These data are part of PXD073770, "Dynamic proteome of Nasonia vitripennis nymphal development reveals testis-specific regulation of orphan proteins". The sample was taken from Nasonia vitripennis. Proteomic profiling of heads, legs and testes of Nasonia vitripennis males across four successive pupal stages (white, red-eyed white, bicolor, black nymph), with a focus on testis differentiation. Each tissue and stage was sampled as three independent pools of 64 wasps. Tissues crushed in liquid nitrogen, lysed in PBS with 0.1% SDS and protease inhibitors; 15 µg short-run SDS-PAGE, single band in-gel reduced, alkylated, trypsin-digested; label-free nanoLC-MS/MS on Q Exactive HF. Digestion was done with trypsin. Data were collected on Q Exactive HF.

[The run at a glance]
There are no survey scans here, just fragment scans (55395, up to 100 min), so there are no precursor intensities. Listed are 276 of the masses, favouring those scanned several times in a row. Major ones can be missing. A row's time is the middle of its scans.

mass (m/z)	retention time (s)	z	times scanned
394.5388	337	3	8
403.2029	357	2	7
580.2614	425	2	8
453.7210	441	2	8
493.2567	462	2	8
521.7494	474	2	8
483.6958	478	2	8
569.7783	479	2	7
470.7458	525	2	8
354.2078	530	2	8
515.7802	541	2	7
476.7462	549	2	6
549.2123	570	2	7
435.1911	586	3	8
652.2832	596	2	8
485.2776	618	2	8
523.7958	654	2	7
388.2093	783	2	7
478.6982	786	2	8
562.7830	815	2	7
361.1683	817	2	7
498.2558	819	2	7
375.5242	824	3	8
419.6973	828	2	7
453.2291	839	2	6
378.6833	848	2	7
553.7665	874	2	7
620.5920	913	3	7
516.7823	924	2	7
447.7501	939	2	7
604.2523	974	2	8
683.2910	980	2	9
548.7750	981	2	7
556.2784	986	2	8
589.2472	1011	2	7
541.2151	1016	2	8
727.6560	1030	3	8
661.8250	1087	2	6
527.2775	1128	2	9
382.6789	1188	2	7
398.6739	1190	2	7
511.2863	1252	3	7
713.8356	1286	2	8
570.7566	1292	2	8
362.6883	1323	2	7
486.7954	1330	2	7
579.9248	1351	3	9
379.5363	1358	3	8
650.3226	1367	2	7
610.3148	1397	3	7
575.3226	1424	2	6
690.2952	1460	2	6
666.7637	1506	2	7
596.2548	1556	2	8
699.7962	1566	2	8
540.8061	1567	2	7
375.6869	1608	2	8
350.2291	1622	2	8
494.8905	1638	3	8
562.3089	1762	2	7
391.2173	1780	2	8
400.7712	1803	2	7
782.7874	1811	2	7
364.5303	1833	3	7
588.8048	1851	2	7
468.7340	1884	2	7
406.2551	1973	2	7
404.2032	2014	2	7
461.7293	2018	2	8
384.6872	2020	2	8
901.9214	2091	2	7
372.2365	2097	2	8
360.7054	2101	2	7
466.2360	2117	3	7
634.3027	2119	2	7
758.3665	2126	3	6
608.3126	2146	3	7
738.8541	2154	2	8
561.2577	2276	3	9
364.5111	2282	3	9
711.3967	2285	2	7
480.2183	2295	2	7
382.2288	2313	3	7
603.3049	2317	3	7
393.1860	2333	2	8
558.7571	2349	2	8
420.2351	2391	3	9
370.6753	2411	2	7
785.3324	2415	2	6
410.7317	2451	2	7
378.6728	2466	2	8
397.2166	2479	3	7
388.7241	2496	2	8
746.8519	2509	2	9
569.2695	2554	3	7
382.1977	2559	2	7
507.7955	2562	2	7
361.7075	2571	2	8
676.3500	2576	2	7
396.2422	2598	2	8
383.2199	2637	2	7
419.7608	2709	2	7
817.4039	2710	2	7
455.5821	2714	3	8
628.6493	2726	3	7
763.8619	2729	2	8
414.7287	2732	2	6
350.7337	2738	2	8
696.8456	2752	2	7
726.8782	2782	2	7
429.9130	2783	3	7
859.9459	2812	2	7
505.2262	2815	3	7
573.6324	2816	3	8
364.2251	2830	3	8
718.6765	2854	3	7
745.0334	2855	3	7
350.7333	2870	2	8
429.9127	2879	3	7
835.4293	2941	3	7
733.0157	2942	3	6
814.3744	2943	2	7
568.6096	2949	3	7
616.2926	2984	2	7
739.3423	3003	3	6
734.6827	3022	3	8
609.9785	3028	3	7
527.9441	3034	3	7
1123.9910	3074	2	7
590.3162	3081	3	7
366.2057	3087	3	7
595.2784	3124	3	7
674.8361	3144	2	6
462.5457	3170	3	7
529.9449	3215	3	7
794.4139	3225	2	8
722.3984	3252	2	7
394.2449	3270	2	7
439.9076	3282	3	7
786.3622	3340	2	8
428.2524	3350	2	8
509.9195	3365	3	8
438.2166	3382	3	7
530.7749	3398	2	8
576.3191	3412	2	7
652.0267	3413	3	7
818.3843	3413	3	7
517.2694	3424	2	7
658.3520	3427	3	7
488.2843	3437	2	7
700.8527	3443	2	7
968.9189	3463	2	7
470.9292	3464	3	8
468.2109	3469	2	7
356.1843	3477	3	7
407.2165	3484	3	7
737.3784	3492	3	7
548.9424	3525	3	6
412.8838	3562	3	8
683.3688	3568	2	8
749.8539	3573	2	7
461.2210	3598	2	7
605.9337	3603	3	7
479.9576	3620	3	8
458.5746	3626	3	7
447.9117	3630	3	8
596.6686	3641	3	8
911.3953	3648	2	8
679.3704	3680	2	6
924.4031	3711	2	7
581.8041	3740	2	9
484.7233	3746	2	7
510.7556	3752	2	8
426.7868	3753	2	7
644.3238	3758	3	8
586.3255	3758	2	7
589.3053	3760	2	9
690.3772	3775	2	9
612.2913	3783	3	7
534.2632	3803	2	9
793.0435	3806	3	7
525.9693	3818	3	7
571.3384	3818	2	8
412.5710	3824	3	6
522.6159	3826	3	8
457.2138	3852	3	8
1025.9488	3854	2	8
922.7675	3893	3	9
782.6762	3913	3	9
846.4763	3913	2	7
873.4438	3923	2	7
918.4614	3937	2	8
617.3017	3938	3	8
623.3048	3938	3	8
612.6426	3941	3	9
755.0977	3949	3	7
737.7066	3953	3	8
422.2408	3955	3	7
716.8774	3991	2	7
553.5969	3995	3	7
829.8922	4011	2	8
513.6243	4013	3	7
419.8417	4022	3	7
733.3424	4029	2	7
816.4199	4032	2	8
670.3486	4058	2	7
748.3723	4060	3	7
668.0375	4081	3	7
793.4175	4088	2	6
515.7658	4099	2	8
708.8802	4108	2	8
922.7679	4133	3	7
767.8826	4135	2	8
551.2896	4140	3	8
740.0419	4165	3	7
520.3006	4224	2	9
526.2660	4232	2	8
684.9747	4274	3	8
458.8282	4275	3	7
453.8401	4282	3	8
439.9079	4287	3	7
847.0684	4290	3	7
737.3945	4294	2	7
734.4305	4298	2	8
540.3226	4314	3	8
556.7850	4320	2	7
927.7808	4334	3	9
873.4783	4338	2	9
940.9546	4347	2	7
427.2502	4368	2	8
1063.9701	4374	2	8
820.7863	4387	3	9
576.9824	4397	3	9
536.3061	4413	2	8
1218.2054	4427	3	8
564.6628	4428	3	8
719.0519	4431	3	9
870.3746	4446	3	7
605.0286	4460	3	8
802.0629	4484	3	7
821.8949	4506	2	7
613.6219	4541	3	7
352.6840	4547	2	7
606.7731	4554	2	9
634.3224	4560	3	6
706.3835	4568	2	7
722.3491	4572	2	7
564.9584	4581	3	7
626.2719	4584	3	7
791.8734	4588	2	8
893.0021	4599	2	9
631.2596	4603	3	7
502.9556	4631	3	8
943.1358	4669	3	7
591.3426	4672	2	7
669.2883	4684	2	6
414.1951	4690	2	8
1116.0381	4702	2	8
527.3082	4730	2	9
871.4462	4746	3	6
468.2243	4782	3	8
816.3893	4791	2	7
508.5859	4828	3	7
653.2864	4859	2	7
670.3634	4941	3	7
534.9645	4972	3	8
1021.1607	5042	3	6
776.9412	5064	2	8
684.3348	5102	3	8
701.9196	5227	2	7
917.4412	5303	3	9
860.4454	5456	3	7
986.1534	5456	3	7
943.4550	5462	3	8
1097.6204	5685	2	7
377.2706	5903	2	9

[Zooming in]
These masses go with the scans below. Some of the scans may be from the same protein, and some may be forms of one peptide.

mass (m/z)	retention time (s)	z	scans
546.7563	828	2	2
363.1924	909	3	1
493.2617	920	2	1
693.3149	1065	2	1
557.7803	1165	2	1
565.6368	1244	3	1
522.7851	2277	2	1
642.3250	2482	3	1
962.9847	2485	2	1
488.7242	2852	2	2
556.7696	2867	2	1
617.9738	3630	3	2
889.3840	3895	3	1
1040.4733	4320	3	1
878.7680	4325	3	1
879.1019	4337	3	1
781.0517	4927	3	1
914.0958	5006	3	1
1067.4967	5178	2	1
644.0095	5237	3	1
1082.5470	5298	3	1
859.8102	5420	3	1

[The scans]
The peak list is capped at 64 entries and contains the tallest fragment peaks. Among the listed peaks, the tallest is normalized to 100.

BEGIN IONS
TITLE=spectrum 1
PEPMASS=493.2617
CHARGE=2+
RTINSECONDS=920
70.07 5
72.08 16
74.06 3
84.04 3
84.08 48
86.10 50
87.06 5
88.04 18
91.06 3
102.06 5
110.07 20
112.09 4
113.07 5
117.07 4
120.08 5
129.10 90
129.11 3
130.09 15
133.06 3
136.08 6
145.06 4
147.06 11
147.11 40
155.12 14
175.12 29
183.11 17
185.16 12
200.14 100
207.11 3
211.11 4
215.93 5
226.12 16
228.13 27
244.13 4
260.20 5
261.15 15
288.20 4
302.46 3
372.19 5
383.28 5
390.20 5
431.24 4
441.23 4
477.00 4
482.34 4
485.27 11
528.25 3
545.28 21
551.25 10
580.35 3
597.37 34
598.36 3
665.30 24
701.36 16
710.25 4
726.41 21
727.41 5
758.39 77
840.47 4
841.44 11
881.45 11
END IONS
Best hit: NLGGVNQQR
Est. probability: 0.98
Marked peaks:
m/z 200.14: a2
m/z 758.39: y7
m/z 86.10: L/I immonium
m/z 175.12: y1
m/z 228.13: b2
m/z 545.28: y4
m/z 701.36: y6
m/z 72.08: V immonium
m/z 87.06: a1
m/z 431.24: y3
m/z 112.09: R-17 immonium
m/z 211.11: b2-17
m/z 528.25: y4-17
m/z 84.04: Q-17 immonium
m/z 129.11: R immonium
Another precursor seems to contribute: RIIVDENK/2 at m/z 493.78, with y1 147.11, y2 261.15, b3 383.28, y3 390.20, b4 482.34, b5 597.37, b6 726.41

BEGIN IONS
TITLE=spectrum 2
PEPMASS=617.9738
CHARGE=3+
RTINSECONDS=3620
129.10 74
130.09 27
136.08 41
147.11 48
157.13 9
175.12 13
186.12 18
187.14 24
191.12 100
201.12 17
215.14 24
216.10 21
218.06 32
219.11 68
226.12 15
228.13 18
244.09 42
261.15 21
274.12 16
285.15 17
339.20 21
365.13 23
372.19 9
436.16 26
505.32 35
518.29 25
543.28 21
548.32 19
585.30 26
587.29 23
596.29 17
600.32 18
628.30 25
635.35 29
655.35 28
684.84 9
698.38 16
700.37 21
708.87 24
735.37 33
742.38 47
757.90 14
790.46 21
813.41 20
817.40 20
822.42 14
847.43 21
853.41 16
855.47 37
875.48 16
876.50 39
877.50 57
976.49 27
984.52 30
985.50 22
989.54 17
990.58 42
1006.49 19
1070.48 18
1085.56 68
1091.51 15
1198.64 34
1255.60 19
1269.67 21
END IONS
Best hit: FAGC[Carbamidomethyl]FALTEISHGTNVK
Est. probability: 0.99
Marked peaks:
m/z 191.12: a2
m/z 129.10: y1-18
m/z 219.11: b2
m/z 1085.56: y10
m/z 147.11: y1
m/z 742.38: y7
m/z 855.47: y8
m/z 1198.64: y11
m/z 984.52: y9
m/z 635.35: y12(2+)
m/z 655.35: y6
m/z 130.09: y1-17
m/z 436.16: b4
m/z 518.29: y5
m/z 708.87: y13(2+)
m/z 365.13: internal-GC[Carbamidomethyl]F
m/z 543.28: y10(2+)
m/z 700.37: y13-17(2+)
m/z 1269.67: y12
m/z 817.40: y15(2+)
m/z 853.41: b16(2+)
m/z 372.19: internal-GTNV

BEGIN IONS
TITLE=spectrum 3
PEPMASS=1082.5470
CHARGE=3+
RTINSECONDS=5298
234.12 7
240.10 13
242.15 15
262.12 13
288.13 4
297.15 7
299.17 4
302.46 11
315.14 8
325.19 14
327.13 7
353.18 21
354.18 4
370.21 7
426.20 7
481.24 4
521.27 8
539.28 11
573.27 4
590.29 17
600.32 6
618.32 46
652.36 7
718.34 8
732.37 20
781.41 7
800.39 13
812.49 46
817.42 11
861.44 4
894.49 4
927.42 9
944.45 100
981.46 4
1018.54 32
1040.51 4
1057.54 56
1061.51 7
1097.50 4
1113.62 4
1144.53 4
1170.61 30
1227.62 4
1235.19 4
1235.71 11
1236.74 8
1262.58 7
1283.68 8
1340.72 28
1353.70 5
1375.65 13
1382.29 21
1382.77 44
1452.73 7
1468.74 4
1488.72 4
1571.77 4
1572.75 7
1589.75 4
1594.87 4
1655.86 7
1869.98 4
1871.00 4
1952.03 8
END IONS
Best hit: NFTNIQVDESNILTWQ[Deamidated]GLILPDNPPYNK selected as M+1
Est. probability: 0.90
Marked peaks:
m/z 944.45: y8
m/z 1057.54: y9
m/z 618.32: y5
m/z 1170.61: y10
m/z 1340.72: y12
m/z 732.37: y6
m/z 590.29: b5
m/z 242.15: internal-IQ
m/z 262.12: b2
m/z 800.39: b7-17
m/z 1375.65: b12
m/z 817.42: b7
m/z 927.42: y8-17
m/z 521.27: y4
m/z 718.34: b6
m/z 1283.68: y11
m/z 1262.58: b11
m/z 1655.86: y14
m/z 1572.75: b14-17
m/z 234.12: a2
m/z 327.13: internal-PDN
m/z 1452.73: y13-17
m/z 288.13: internal-TW
m/z 1869.98: y16
m/z 1040.51: y9-17
m/z 1488.72: b13
m/z 573.27: b5-17
m/z 1571.77: b14-18

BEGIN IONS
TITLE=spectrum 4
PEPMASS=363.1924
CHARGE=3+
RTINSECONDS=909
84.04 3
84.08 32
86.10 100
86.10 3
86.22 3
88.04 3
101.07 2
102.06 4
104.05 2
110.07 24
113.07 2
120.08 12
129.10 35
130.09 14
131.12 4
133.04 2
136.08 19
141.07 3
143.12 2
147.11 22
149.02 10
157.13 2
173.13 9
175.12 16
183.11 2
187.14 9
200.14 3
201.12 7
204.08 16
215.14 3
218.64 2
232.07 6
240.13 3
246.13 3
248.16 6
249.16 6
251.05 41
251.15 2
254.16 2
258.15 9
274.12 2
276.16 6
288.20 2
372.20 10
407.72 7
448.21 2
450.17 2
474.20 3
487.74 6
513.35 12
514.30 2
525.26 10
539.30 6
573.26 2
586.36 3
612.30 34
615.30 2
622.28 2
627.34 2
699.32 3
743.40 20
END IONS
Best hit: IC[Carbamidomethyl]APVRDEK
Est. probability: 0.90
Marked peaks:
m/z 86.10: L/I immonium
m/z 129.10: y1-18
m/z 84.08: K-17 immonium
m/z 147.11: y1
m/z 743.40: y6
m/z 130.09: y1-17
m/z 372.20: y6(2+)
m/z 258.15: y2-18
m/z 407.72: y7(2+)
m/z 487.74: y8(2+)
m/z 276.16: y2
m/z 102.06: E immonium
m/z 84.04: E-18 immonium
m/z 246.13: a2
m/z 88.04: D immonium
m/z 133.04: C(cam) immonium
m/z 274.12: b2

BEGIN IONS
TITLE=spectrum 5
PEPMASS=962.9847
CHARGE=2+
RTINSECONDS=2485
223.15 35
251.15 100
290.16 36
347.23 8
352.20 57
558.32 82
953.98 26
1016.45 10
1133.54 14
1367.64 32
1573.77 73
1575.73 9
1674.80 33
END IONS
Best hit: HLTPETISNASTDPNSLK
Est. probability: 0.90
Marked peaks:
m/z 251.15: b2
m/z 558.32: y5
m/z 1573.77: y15
m/z 352.20: b3
m/z 223.15: a2
m/z 1674.80: y16
m/z 1367.64: b13
m/z 953.98: precursor-18(2+)
m/z 1133.54: y11
m/z 347.23: y3

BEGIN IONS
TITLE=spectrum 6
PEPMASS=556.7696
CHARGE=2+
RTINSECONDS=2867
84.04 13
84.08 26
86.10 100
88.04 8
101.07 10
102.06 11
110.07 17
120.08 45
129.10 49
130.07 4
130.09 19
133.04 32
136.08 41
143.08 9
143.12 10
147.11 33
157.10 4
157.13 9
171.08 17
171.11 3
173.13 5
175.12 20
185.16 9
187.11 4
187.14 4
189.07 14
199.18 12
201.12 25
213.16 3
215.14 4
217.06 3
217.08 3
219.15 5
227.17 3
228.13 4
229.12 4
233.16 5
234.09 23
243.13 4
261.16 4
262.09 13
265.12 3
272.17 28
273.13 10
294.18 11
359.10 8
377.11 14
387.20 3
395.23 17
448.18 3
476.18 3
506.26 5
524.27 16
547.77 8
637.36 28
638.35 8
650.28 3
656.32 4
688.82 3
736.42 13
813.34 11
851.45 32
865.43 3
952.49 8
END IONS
Best hit: C[Carbamidomethyl]TDVIETFK
Est. probability: 0.99
Marked peaks:
m/z 86.10: L/I immonium
m/z 129.10: y1-18
m/z 120.08: F immonium
m/z 147.11: y1
m/z 851.45: y7
m/z 133.04: a1
m/z 637.36: y5
m/z 84.08: K-17 immonium
m/z 234.09: a2
m/z 130.09: y1-17
m/z 395.23: y3
m/z 524.27: y4
m/z 377.11: b3
m/z 262.09: b2
m/z 736.42: y6
m/z 84.04: E-18 immonium
m/z 294.18: y2
m/z 102.06: E immonium
m/z 185.16: internal-VI-28
m/z 359.10: b3-18
m/z 952.49: y8
m/z 88.04: D immonium
m/z 547.77: precursor-18(2+)
m/z 506.26: y4-18
m/z 243.13: internal-IE
m/z 215.14: internal-IE-28
m/z 448.18: a4
m/z 213.16: internal-VI
m/z 476.18: b4
m/z 217.08: internal-TD

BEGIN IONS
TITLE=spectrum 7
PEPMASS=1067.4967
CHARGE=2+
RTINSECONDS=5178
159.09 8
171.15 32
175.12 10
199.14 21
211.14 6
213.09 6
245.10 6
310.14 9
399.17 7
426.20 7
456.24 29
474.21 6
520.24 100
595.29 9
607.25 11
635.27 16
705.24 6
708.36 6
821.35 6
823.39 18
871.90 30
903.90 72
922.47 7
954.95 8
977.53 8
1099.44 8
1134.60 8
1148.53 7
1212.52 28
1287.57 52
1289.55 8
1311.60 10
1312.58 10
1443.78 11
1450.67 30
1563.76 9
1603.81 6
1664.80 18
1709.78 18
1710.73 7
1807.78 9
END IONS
Best hit: VVEPPDWVLDYWDPM[Oxidation]EK
Est. probability: 0.99
Marked peaks:
m/z 520.24: y4
m/z 903.90: y14(2+)
m/z 171.15: a2
m/z 871.90: y14-64(2+)
m/z 456.24: y4-64
m/z 1212.52: y9
m/z 199.14: b2
m/z 823.39: b7
m/z 1709.78: y13
m/z 635.27: y5
m/z 1311.60: y10
m/z 310.14: internal-PPD
m/z 595.29: internal-PPDWV
m/z 159.09: W immonium
m/z 1099.44: y8
m/z 922.47: b8
m/z 1148.53: y9-64
m/z 399.17: internal-PDW
m/z 213.09: internal-PD
m/z 245.10: internal-PM[Oxidation]
m/z 821.35: y6

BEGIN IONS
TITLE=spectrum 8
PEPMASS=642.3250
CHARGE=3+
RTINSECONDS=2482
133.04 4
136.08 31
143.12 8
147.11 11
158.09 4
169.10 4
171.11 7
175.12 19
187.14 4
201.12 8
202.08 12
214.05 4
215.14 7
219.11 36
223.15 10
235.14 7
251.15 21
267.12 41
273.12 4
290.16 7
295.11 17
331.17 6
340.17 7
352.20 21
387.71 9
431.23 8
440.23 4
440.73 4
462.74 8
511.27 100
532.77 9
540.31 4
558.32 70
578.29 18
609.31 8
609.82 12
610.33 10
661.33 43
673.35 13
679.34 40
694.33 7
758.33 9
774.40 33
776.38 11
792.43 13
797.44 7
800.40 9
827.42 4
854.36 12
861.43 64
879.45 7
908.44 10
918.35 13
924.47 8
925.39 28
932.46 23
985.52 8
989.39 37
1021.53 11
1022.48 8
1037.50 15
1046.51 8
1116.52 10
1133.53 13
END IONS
Same neutral mass as scan 5, at another charge and at about the same time. Shared peaks include that scan's b2, b3, y5 and y11.
Best hit: HLTPETISNASTDPNSLK
Est. probability: 0.99
Marked peaks:
m/z 558.32: y5
m/z 861.43: y8
m/z 661.33: b6-18
m/z 679.34: b6
m/z 774.40: y7
m/z 932.46: y9
m/z 251.15: b2
m/z 352.20: b3
m/z 578.29: b5
m/z 1133.53: y11
m/z 792.43: b7
m/z 673.35: y6
m/z 202.08: internal-SN
m/z 147.11: y1
m/z 1116.52: y11-17
m/z 223.15: a2
m/z 532.77: b10(2+)
m/z 387.71: y7(2+)
m/z 1046.51: y10
m/z 201.12: internal-IS
m/z 431.23: y8(2+)
m/z 340.17: b6(2+)
m/z 879.45: b8
m/z 215.14: internal-LT
m/z 331.17: b6-18(2+)
m/z 273.12: internal-SNA
m/z 440.73: b8(2+)+i
m/z 540.31: y5-18
m/z 440.23: b8(2+)
m/z 187.14: internal-LT-28

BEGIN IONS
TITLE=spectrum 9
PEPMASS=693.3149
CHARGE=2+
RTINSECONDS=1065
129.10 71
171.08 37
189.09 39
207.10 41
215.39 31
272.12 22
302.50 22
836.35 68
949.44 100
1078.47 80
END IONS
Best hit: KSSC[Carbamidomethyl]NTSAIETST
Est. probability: 0.90
Marked peaks:
m/z 949.44: b9
m/z 1078.47: b10
m/z 836.35: b8
m/z 207.10: y2
m/z 189.09: y2-18

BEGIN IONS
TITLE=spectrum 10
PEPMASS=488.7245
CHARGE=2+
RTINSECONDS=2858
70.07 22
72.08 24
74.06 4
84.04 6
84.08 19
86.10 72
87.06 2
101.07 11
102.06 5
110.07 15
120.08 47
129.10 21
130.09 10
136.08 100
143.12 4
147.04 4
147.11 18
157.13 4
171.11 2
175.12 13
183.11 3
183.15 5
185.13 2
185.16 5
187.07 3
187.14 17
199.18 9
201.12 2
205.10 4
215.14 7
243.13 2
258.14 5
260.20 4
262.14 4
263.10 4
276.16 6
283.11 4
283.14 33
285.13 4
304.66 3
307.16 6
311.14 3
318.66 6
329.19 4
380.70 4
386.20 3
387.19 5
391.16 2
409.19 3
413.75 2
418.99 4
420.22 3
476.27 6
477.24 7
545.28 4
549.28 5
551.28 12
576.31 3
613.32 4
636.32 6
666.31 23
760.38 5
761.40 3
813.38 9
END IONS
Best hit: YFDFQEK
Est. probability: 0.99
Marked peaks:
m/z 136.08: Y immonium
m/z 120.08: F immonium
m/z 283.14: a2
m/z 666.31: y5
m/z 129.10: y1-18
m/z 84.08: K-17 immonium
m/z 147.11: y1
m/z 551.28: y4
m/z 101.07: Q immonium
m/z 130.09: y1-17
m/z 813.38: y6
m/z 84.04: E-18 immonium
m/z 276.16: y2
m/z 258.14: y2-18
m/z 387.19: y3-17
m/z 102.06: E immonium
m/z 263.10: internal-FD
m/z 311.14: b2
m/z 386.20: y3-18
m/z 391.16: internal-DFQ

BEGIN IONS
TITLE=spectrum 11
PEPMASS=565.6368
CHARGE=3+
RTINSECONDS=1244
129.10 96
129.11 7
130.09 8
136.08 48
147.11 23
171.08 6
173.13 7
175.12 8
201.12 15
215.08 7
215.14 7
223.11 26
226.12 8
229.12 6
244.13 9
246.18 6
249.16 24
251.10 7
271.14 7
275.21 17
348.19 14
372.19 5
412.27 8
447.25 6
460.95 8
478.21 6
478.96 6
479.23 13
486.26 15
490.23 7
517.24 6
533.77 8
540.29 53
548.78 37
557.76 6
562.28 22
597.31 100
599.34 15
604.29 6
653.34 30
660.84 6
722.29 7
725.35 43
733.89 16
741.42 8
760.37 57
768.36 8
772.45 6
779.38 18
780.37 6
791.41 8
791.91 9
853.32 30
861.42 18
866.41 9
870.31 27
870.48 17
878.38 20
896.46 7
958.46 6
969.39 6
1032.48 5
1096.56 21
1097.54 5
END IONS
Best hit: IDKLEPEEDTLHKK
Est. probability: 0.98
Marked peaks:
m/z 129.10: y1-18
m/z 548.78: y9(2+)
m/z 147.11: y1
m/z 1096.56: y9
m/z 275.21: y2
m/z 870.48: y7
m/z 733.89: y12(2+)
m/z 599.34: b5
m/z 201.12: a2
m/z 791.91: y13(2+)+i
m/z 412.27: y3
m/z 130.09: y1-17
m/z 791.41: y13(2+)
m/z 741.42: y6
m/z 604.29: y10-18(2+)
m/z 229.12: b2
m/z 660.84: y11-18(2+)
Another precursor seems to contribute: GEHSESEGGVYDVSNK/3 at m/z 565.25, with y3 348.19, y4 447.25, y5 562.28, y6 725.35, b10 969.39

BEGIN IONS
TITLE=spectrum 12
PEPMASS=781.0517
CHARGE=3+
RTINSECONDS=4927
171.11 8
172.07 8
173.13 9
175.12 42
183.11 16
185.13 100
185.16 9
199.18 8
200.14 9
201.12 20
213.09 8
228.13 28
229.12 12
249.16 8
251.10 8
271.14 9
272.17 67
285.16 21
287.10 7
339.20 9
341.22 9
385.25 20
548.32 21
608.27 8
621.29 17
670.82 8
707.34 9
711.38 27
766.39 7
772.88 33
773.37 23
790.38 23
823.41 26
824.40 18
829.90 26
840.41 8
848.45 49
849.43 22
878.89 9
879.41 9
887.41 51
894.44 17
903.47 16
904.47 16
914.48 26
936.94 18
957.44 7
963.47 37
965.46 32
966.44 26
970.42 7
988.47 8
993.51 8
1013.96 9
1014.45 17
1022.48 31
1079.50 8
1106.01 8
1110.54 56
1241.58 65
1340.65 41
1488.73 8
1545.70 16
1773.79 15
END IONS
Best hit: IALNGVDNGFVMFDHYYIPR
Est. probability: 0.99
Marked peaks:
m/z 185.13: b2
m/z 272.17: y2
m/z 1241.58: y9
m/z 1110.54: y8
m/z 887.41: y14(2+)
m/z 848.45: y6
m/z 175.12: y1
m/z 1340.65: y10
m/z 963.47: y7
m/z 772.88: y12(2+)
m/z 965.46: y16(2+)
m/z 1022.48: y17(2+)
m/z 228.13: internal-LN
m/z 711.38: y5
m/z 829.90: y13(2+)
m/z 548.32: y4
m/z 285.16: internal-LNG
m/z 385.25: y3
m/z 936.94: y15(2+)
m/z 621.29: y9(2+)
m/z 1773.79: y14
m/z 878.89: y14-17(2+)
m/z 271.14: internal-NGV
m/z 1013.96: y17-17(2+)
m/z 200.14: internal-LN-28
m/z 670.82: y10(2+)
m/z 172.07: internal-NG
m/z 1106.01: y19-17(2+)
m/z 287.10: internal-DNG
m/z 970.42: b17-17(2+)

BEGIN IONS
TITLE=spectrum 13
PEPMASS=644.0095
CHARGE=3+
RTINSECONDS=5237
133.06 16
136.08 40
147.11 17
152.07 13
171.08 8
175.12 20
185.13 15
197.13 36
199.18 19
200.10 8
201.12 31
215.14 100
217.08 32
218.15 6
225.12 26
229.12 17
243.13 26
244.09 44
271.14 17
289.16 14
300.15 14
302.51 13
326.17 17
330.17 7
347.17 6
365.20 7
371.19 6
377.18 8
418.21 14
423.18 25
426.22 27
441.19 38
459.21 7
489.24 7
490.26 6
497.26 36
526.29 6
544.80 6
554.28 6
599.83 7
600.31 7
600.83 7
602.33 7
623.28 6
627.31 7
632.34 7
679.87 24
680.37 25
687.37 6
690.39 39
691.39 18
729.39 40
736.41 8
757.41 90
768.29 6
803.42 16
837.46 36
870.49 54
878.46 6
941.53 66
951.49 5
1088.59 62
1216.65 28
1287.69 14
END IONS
Best hit: ELTDLAAQFAILFAHNR
Est. probability: 0.99
Marked peaks:
m/z 215.14: a2
m/z 757.41: y6
m/z 941.53: y8
m/z 1088.59: y9
m/z 870.49: y7
m/z 441.19: b4-18
m/z 497.26: y4
m/z 217.08: internal-TD
m/z 201.12: internal-DL-28
m/z 1216.65: y10
m/z 426.22: y3
m/z 243.13: b2
m/z 225.12: b2-18
m/z 680.37: y12(2+)+i
m/z 679.87: y12(2+)
m/z 175.12: y1
m/z 271.14: internal-AAQ
m/z 326.17: b3-18
m/z 229.12: internal-DL
m/z 185.13: internal-LA
m/z 289.16: y2
m/z 418.21: internal-AAQF
m/z 1287.69: y11
m/z 300.15: internal-DLA
m/z 736.41: y13(2+)
m/z 200.10: internal-AQ
m/z 459.21: b4
m/z 600.31: y10-17(2+)
m/z 554.28: b5-18
m/z 544.80: y9(2+)
m/z 347.17: internal-AQF
m/z 878.46: b16(2+)
m/z 371.19: internal-DLAA

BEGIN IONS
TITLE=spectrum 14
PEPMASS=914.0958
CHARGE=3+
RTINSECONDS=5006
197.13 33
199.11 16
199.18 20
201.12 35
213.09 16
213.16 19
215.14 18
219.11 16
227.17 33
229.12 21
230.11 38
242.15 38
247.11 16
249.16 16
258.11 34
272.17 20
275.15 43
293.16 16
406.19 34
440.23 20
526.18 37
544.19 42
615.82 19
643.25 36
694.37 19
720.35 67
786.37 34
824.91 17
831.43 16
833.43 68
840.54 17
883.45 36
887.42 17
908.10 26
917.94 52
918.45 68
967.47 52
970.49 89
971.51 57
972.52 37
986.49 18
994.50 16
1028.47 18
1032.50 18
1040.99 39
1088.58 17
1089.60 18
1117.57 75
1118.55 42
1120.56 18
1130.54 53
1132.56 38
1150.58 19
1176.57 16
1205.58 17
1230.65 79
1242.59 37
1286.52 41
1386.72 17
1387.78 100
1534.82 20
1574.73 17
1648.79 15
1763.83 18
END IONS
Best hit: QESTDVM[Oxidation]VADFDGVLFHISNLSGDK
Est. probability: 0.99
Marked peaks:
m/z 970.49: y9
m/z 1230.65: y11
m/z 1117.57: y10
m/z 918.45: y17(2+)+i
m/z 833.43: y8
m/z 720.35: y7
m/z 917.94: y17(2+)
m/z 967.47: y18(2+)
m/z 544.19: b5-17
m/z 1040.99: y19(2+)
m/z 230.11: a2
m/z 643.25: b6-17
m/z 258.11: b2
m/z 406.19: y4
m/z 908.10: precursor-18(3+)
m/z 615.82: y11(2+)
m/z 1032.50: y19-17(2+)
m/z 1763.83: y16
m/z 1386.72: y13
m/z 824.91: y15(2+)
m/z 1648.79: y15

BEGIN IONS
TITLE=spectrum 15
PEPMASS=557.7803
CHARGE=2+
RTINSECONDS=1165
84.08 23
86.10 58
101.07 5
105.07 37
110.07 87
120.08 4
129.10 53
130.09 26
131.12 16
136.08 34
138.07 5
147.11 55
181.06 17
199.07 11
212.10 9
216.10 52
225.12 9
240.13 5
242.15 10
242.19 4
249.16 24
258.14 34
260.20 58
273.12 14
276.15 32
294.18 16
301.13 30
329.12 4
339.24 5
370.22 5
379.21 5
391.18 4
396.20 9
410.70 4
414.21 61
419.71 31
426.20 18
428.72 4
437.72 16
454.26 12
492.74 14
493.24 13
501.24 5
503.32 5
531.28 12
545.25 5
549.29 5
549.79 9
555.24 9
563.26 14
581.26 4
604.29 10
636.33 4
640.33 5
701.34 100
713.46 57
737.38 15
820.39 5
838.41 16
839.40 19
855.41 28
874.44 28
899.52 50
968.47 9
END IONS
Best hit: IYHPNVDEK
Est. probability: 0.99
Marked peaks:
m/z 701.34: y6
m/z 110.07: H immonium
m/z 414.21: b3
m/z 86.10: L/I immonium
m/z 147.11: y1
m/z 129.10: y1-18
m/z 136.08: Y immonium
m/z 258.14: y2-18
m/z 276.15: y2
m/z 419.71: y7(2+)
m/z 301.13: internal-YH
m/z 130.09: y1-17
m/z 249.16: a2
m/z 84.08: K-17 immonium
m/z 839.40: b7
m/z 426.20: internal-PNVD
m/z 838.41: y7
m/z 604.29: y5
m/z 396.20: b3-18
m/z 555.24: internal-PNVDE
m/z 212.10: internal-PN
m/z 501.24: y8(2+)
m/z 820.39: y7-18
m/z 391.18: y3
m/z 410.70: y7-18(2+)
Another precursor seems to contribute: SQGEPIKDLK/2 at m/z 557.81, with b2 216.10, y2 260.20, b3 273.12, y4 503.32, y6 713.46, b8 855.41, y8 899.52

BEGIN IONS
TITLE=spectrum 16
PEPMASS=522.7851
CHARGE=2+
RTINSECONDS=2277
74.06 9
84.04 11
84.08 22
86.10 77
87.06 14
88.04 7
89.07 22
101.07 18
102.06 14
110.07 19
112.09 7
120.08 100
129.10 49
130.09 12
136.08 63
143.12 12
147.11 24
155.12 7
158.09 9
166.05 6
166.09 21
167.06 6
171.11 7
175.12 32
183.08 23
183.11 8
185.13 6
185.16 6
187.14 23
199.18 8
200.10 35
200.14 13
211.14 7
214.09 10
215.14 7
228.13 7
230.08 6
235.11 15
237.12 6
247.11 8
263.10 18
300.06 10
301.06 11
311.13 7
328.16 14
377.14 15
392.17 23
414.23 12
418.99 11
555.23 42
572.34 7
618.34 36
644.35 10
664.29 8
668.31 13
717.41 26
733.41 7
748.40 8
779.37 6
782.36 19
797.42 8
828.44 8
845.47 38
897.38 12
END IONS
Best hit: AQQVGC[Carbamidomethyl]LLR
Est. probability: 0.99
Marked peaks:
m/z 86.10: L/I immonium
m/z 845.47: y7
m/z 618.34: y5
m/z 200.10: b2
m/z 175.12: y1
m/z 717.41: y6
m/z 183.08: b2-17
m/z 101.07: Q immonium
m/z 328.16: b3
m/z 84.04: Q-17 immonium
m/z 158.09: y1-17
m/z 828.44: y7-17
m/z 311.13: b3-17
m/z 112.09: R-17 immonium

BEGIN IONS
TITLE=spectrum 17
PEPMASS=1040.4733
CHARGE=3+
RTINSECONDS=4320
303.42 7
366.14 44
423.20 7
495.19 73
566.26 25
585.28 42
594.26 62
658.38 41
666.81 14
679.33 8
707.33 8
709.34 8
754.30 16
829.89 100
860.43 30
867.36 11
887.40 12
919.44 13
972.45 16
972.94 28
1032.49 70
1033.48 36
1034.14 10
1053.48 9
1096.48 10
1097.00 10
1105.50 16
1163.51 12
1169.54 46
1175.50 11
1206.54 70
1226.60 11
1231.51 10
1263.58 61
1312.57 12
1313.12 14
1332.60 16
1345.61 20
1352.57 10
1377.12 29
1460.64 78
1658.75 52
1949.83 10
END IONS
Best hit: none found

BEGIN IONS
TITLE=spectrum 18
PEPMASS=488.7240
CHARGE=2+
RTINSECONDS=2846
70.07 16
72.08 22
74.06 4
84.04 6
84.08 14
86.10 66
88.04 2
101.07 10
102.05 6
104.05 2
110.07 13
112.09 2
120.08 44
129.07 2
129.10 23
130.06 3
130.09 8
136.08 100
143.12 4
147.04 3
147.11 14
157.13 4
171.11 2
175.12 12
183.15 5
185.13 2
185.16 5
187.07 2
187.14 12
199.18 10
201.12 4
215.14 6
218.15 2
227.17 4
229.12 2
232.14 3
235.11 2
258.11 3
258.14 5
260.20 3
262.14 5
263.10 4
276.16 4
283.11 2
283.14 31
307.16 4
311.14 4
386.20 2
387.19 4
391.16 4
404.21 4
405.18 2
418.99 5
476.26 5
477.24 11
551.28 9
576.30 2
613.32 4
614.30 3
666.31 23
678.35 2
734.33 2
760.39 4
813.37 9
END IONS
Same precursor as scan 10 and at about the same time. Recurring here: scan 10's b2, y1, y2, y4, y5 and y6.
Best hit: YFDFQEK
Est. probability: 0.99
Marked peaks:
m/z 136.08: Y immonium
m/z 120.08: F immonium
m/z 283.14: a2
m/z 129.10: y1-18
m/z 666.31: y5
m/z 147.11: y1
m/z 84.08: K-17 immonium
m/z 101.07: Q immonium
m/z 813.37: y6
m/z 551.28: y4
m/z 130.09: y1-17
m/z 84.04: E-18 immonium
m/z 102.05: E immonium
m/z 258.14: y2-18
m/z 263.10: internal-FD
m/z 391.16: internal-DFQ
m/z 387.19: y3-17
m/z 276.16: y2
m/z 311.14: b2
m/z 404.21: y3
m/z 258.11: internal-QE
m/z 235.11: internal-FD-28
m/z 386.20: y3-18
m/z 88.04: D immonium
m/z 405.18: internal-FQE

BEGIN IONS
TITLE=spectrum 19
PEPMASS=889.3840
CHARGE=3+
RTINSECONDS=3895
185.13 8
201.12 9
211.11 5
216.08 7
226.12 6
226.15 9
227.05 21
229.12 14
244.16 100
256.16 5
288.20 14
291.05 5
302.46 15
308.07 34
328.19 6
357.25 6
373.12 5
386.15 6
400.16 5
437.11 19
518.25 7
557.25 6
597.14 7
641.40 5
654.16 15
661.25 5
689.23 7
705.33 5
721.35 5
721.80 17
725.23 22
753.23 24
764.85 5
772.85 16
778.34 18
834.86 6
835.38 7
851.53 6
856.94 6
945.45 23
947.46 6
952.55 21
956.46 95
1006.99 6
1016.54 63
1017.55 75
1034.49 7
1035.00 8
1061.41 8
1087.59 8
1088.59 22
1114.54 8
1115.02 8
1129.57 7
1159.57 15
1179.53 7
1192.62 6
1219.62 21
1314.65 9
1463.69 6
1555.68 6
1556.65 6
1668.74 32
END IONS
Best hit: no reliable match

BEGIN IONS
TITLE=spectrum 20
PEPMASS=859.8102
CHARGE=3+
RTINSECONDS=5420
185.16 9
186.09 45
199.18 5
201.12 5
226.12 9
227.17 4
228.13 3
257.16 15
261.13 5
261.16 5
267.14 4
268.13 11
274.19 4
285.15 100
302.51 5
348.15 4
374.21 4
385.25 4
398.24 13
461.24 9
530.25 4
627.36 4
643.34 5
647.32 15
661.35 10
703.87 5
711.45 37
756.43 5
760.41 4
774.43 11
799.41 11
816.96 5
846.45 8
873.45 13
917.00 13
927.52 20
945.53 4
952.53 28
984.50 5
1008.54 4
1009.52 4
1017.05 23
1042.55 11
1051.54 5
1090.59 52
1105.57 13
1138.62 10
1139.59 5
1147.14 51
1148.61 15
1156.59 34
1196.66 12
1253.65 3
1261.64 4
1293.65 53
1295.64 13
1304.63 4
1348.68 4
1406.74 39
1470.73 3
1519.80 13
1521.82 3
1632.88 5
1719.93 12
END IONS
Best hit: NAVLFEAISLIIHNDSEPNLLVR
Est. probability: 0.99
Marked peaks:
m/z 285.15: b3
m/z 1293.65: y11
m/z 1090.59: y19(2+)
m/z 1147.14: y20(2+)
m/z 186.09: b2
m/z 1406.74: y12
m/z 711.45: y6
m/z 1156.59: y10
m/z 952.53: y17(2+)
m/z 1017.05: y18(2+)
m/z 927.52: y8
m/z 257.16: a3
m/z 647.32: y11(2+)
m/z 917.00: y16(2+)
m/z 1519.80: y13
m/z 398.24: b4
m/z 1719.93: y15
m/z 1196.66: y21(2+)
m/z 268.13: b3-17
m/z 1042.55: y9
m/z 1138.62: y20-17(2+)
m/z 461.24: internal-LFEA
m/z 703.87: y12(2+)
m/z 261.16: internal-LF
m/z 816.96: y14(2+)
m/z 199.18: internal-LI-28
m/z 1632.88: y14
m/z 201.12: internal-IS
m/z 348.15: internal-FEA
m/z 1008.54: y18-17(2+)
m/z 760.41: y13(2+)
m/z 227.17: internal-LI
m/z 274.19: y2
m/z 267.14: b3-18
m/z 228.13: internal-NL

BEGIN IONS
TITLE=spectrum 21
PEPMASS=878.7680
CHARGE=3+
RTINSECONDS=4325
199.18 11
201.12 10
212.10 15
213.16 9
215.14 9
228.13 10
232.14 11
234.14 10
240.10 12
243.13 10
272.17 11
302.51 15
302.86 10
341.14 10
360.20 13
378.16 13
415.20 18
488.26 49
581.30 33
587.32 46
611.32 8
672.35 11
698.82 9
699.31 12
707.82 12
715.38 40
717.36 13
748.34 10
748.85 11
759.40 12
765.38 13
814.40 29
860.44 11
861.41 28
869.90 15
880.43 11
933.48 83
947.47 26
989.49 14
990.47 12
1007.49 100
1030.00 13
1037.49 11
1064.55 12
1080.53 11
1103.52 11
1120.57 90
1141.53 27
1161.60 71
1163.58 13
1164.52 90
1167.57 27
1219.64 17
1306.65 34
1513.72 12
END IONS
Best hit: KQFGPNPNEEWSVIEYQVQQGR selected as M+1
Est. probability: 0.99
Marked peaks:
m/z 1007.49: y8
m/z 1120.57: y9
m/z 488.26: y4
m/z 587.32: y5
m/z 715.38: y6
m/z 1306.65: y11
m/z 861.41: y7-17
m/z 1141.53: b10
m/z 1219.64: y10
m/z 869.90: b15-17(2+)
m/z 212.10: internal-PN
m/z 989.49: y8-18
m/z 360.20: y3
m/z 990.47: y8-17
m/z 1513.72: b13
m/z 699.31: b12-17(2+)
m/z 707.82: b12(2+)
m/z 232.14: y2
m/z 672.35: b6
m/z 748.85: b13-17(2+)
m/z 243.13: internal-IE
m/z 748.34: b13-18(2+)
m/z 228.13: internal-QV
m/z 341.14: internal-PNE
m/z 213.16: internal-VI
m/z 215.14: internal-IE-28
m/z 698.82: b12-18(2+)

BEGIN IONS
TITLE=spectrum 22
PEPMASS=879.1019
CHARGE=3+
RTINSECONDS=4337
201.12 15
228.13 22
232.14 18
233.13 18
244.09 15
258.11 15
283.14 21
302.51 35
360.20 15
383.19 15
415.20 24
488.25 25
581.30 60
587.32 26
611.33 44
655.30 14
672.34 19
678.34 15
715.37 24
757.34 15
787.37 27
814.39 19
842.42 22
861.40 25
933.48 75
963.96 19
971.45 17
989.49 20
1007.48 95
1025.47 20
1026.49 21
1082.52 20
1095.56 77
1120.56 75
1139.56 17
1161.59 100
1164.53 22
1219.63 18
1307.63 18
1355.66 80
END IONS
Best hit: KQFGPNPNEEWSVIEYQVQQGR selected as M+2
Est. probability: 0.90
Marked peaks:
m/z 1007.48: y8
m/z 1120.56: y9
m/z 587.32: y5
m/z 488.25: y4
m/z 861.40: y7-17
m/z 715.37: y6
m/z 672.34: b6
m/z 232.14: y2
m/z 1219.63: y10
m/z 360.20: y3
m/z 757.34: b13(2+)
m/z 655.30: b6-17

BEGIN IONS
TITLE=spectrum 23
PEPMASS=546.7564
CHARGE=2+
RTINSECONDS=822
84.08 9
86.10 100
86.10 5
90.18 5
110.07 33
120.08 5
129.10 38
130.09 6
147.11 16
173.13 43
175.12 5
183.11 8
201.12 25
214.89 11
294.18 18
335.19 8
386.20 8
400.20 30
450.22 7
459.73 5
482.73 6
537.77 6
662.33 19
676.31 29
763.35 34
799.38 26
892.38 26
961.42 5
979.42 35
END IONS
Best hit: ISESPEDTSK
Est. probability: 0.99
Marked peaks:
m/z 86.10: L/I immonium
m/z 173.13: a2
m/z 129.10: y1-18
m/z 979.42: y9
m/z 763.35: y7
m/z 676.31: y6
m/z 892.38: y8
m/z 201.12: b2
m/z 147.11: y1
m/z 84.08: K-17 immonium
m/z 183.11: b2-18
m/z 335.19: y3
m/z 450.22: y4
m/z 130.09: y1-17
m/z 961.42: y9-18

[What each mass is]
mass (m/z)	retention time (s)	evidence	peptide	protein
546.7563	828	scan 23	ISESPEDTSK	Arp2/3 complex 34 kDa subunit (A0A7M6UVK4)
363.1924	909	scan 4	IC[Carbamidomethyl]APVRDEK	T-complex protein 11-like protein 1 (A0A7M7LQU4)
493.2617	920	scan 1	NLGGVNQQR	AP-2 complex subunit alpha (A0A7M7Q9L9)
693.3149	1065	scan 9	KSSC[Carbamidomethyl]NTSAIETST	T-complex protein 11-like protein 1 (A0A7M7LQU4)
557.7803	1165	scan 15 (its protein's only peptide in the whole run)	IYHPNVDEK	Ubiquitin-conjugating enzyme E2-18 kDa (A0A7M7HHA7) (rests on one peptide)
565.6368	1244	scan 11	IDKLEPEEDTLHKK	T-complex protein 11-like protein 1 (A0A7M7LQU4)
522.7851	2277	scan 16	AQQVGC[Carbamidomethyl]LLR	AP-2 complex subunit alpha (A0A7M7Q9L9)
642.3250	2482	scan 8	HLTPETISNASTDPNSLK	T-complex protein 11-like protein 1 (A0A7M7LQU4)
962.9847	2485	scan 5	HLTPETISNASTDPNSLK	T-complex protein 11-like protein 1 (A0A7M7LQU4)
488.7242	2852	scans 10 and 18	YFDFQEK	Arp2/3 complex 34 kDa subunit (A0A7M6UVK4)
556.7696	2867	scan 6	C[Carbamidomethyl]TDVIETFK	T-complex protein 11-like protein 1 (A0A7M7LQU4)
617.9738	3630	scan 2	FAGC[Carbamidomethyl]FALTEISHGTNVK	Acyl-coenzyme A oxidase (A0A7M7H713)
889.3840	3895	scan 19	no label	-
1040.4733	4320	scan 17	no label	-
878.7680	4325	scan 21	KQFGPNPNEEWSVIEYQVQQGR selected as M+1	Acyl-coenzyme A oxidase (A0A7M7H713)
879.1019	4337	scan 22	KQFGPNPNEEWSVIEYQVQQGR selected as M+2	Acyl-coenzyme A oxidase (A0A7M7H713)
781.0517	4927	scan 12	IALNGVDNGFVMFDHYYIPR	Acyl-coenzyme A oxidase (A0A7M7H713)
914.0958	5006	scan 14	QESTDVM[Oxidation]VADFDGVLFHISNLSGDK	Arp2/3 complex 34 kDa subunit (A0A7M6UVK4)
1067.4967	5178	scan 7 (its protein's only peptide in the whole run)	VVEPPDWVLDYWDPM[Oxidation]EK	NADH dehydrogenase [ubiquinone] 1 beta subcomplex subunit 9 (A0A7M6UVS2) (rests on one peptide)
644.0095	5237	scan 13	ELTDLAAQFAILFAHNR	T-complex protein 11-like protein 1 (A0A7M7LQU4)
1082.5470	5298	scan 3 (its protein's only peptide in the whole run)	NFTNIQVDESNILTWQ[Deamidated]GLILPDNPPYNK selected as M+1	Ubiquitin-conjugating enzyme E2-18 kDa (A0A7M7HHA7) (rests on one peptide)
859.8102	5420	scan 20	NAVLFEAISLIIHNDSEPNLLVR	AP-2 complex subunit alpha (A0A7M7Q9L9)

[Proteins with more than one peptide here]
- Scans 1, 16 and 20: 3 peptides of AP-2 complex subunit alpha (A0A7M7Q9L9). These scans cover residues 307-329, 842-850 and 898-906 of its 939 residues.
- Scans 2, 12, 21 and 22: 3 peptides of Acyl-coenzyme A oxidase (A0A7M7H713). These scans cover residues 152-168, 251-270 and 334-355 of its 691 residues.
- Scans 3 and 15: 2 peptides of Ubiquitin-conjugating enzyme E2-18 kDa (100115066, A0A7M7HHA7). These scans cover residues 21-48 and 74-82 of its 158 residues.
- Scans 4, 5, 6, 8, 9, 11 and 13: 6 peptides of T-complex protein 11-like protein 1 (A0A7M7LQU4). These scans cover residues 91-104, 191-199, 206-214, 272-289, 461-477 and 496-508 of its 508 residues.
- Scans 10, 14, 18 and 23: 3 peptides of Arp2/3 complex 34 kDa subunit (A0A7M6UVK4). These scans cover residues 28-52 and 128-144 of its 308 residues.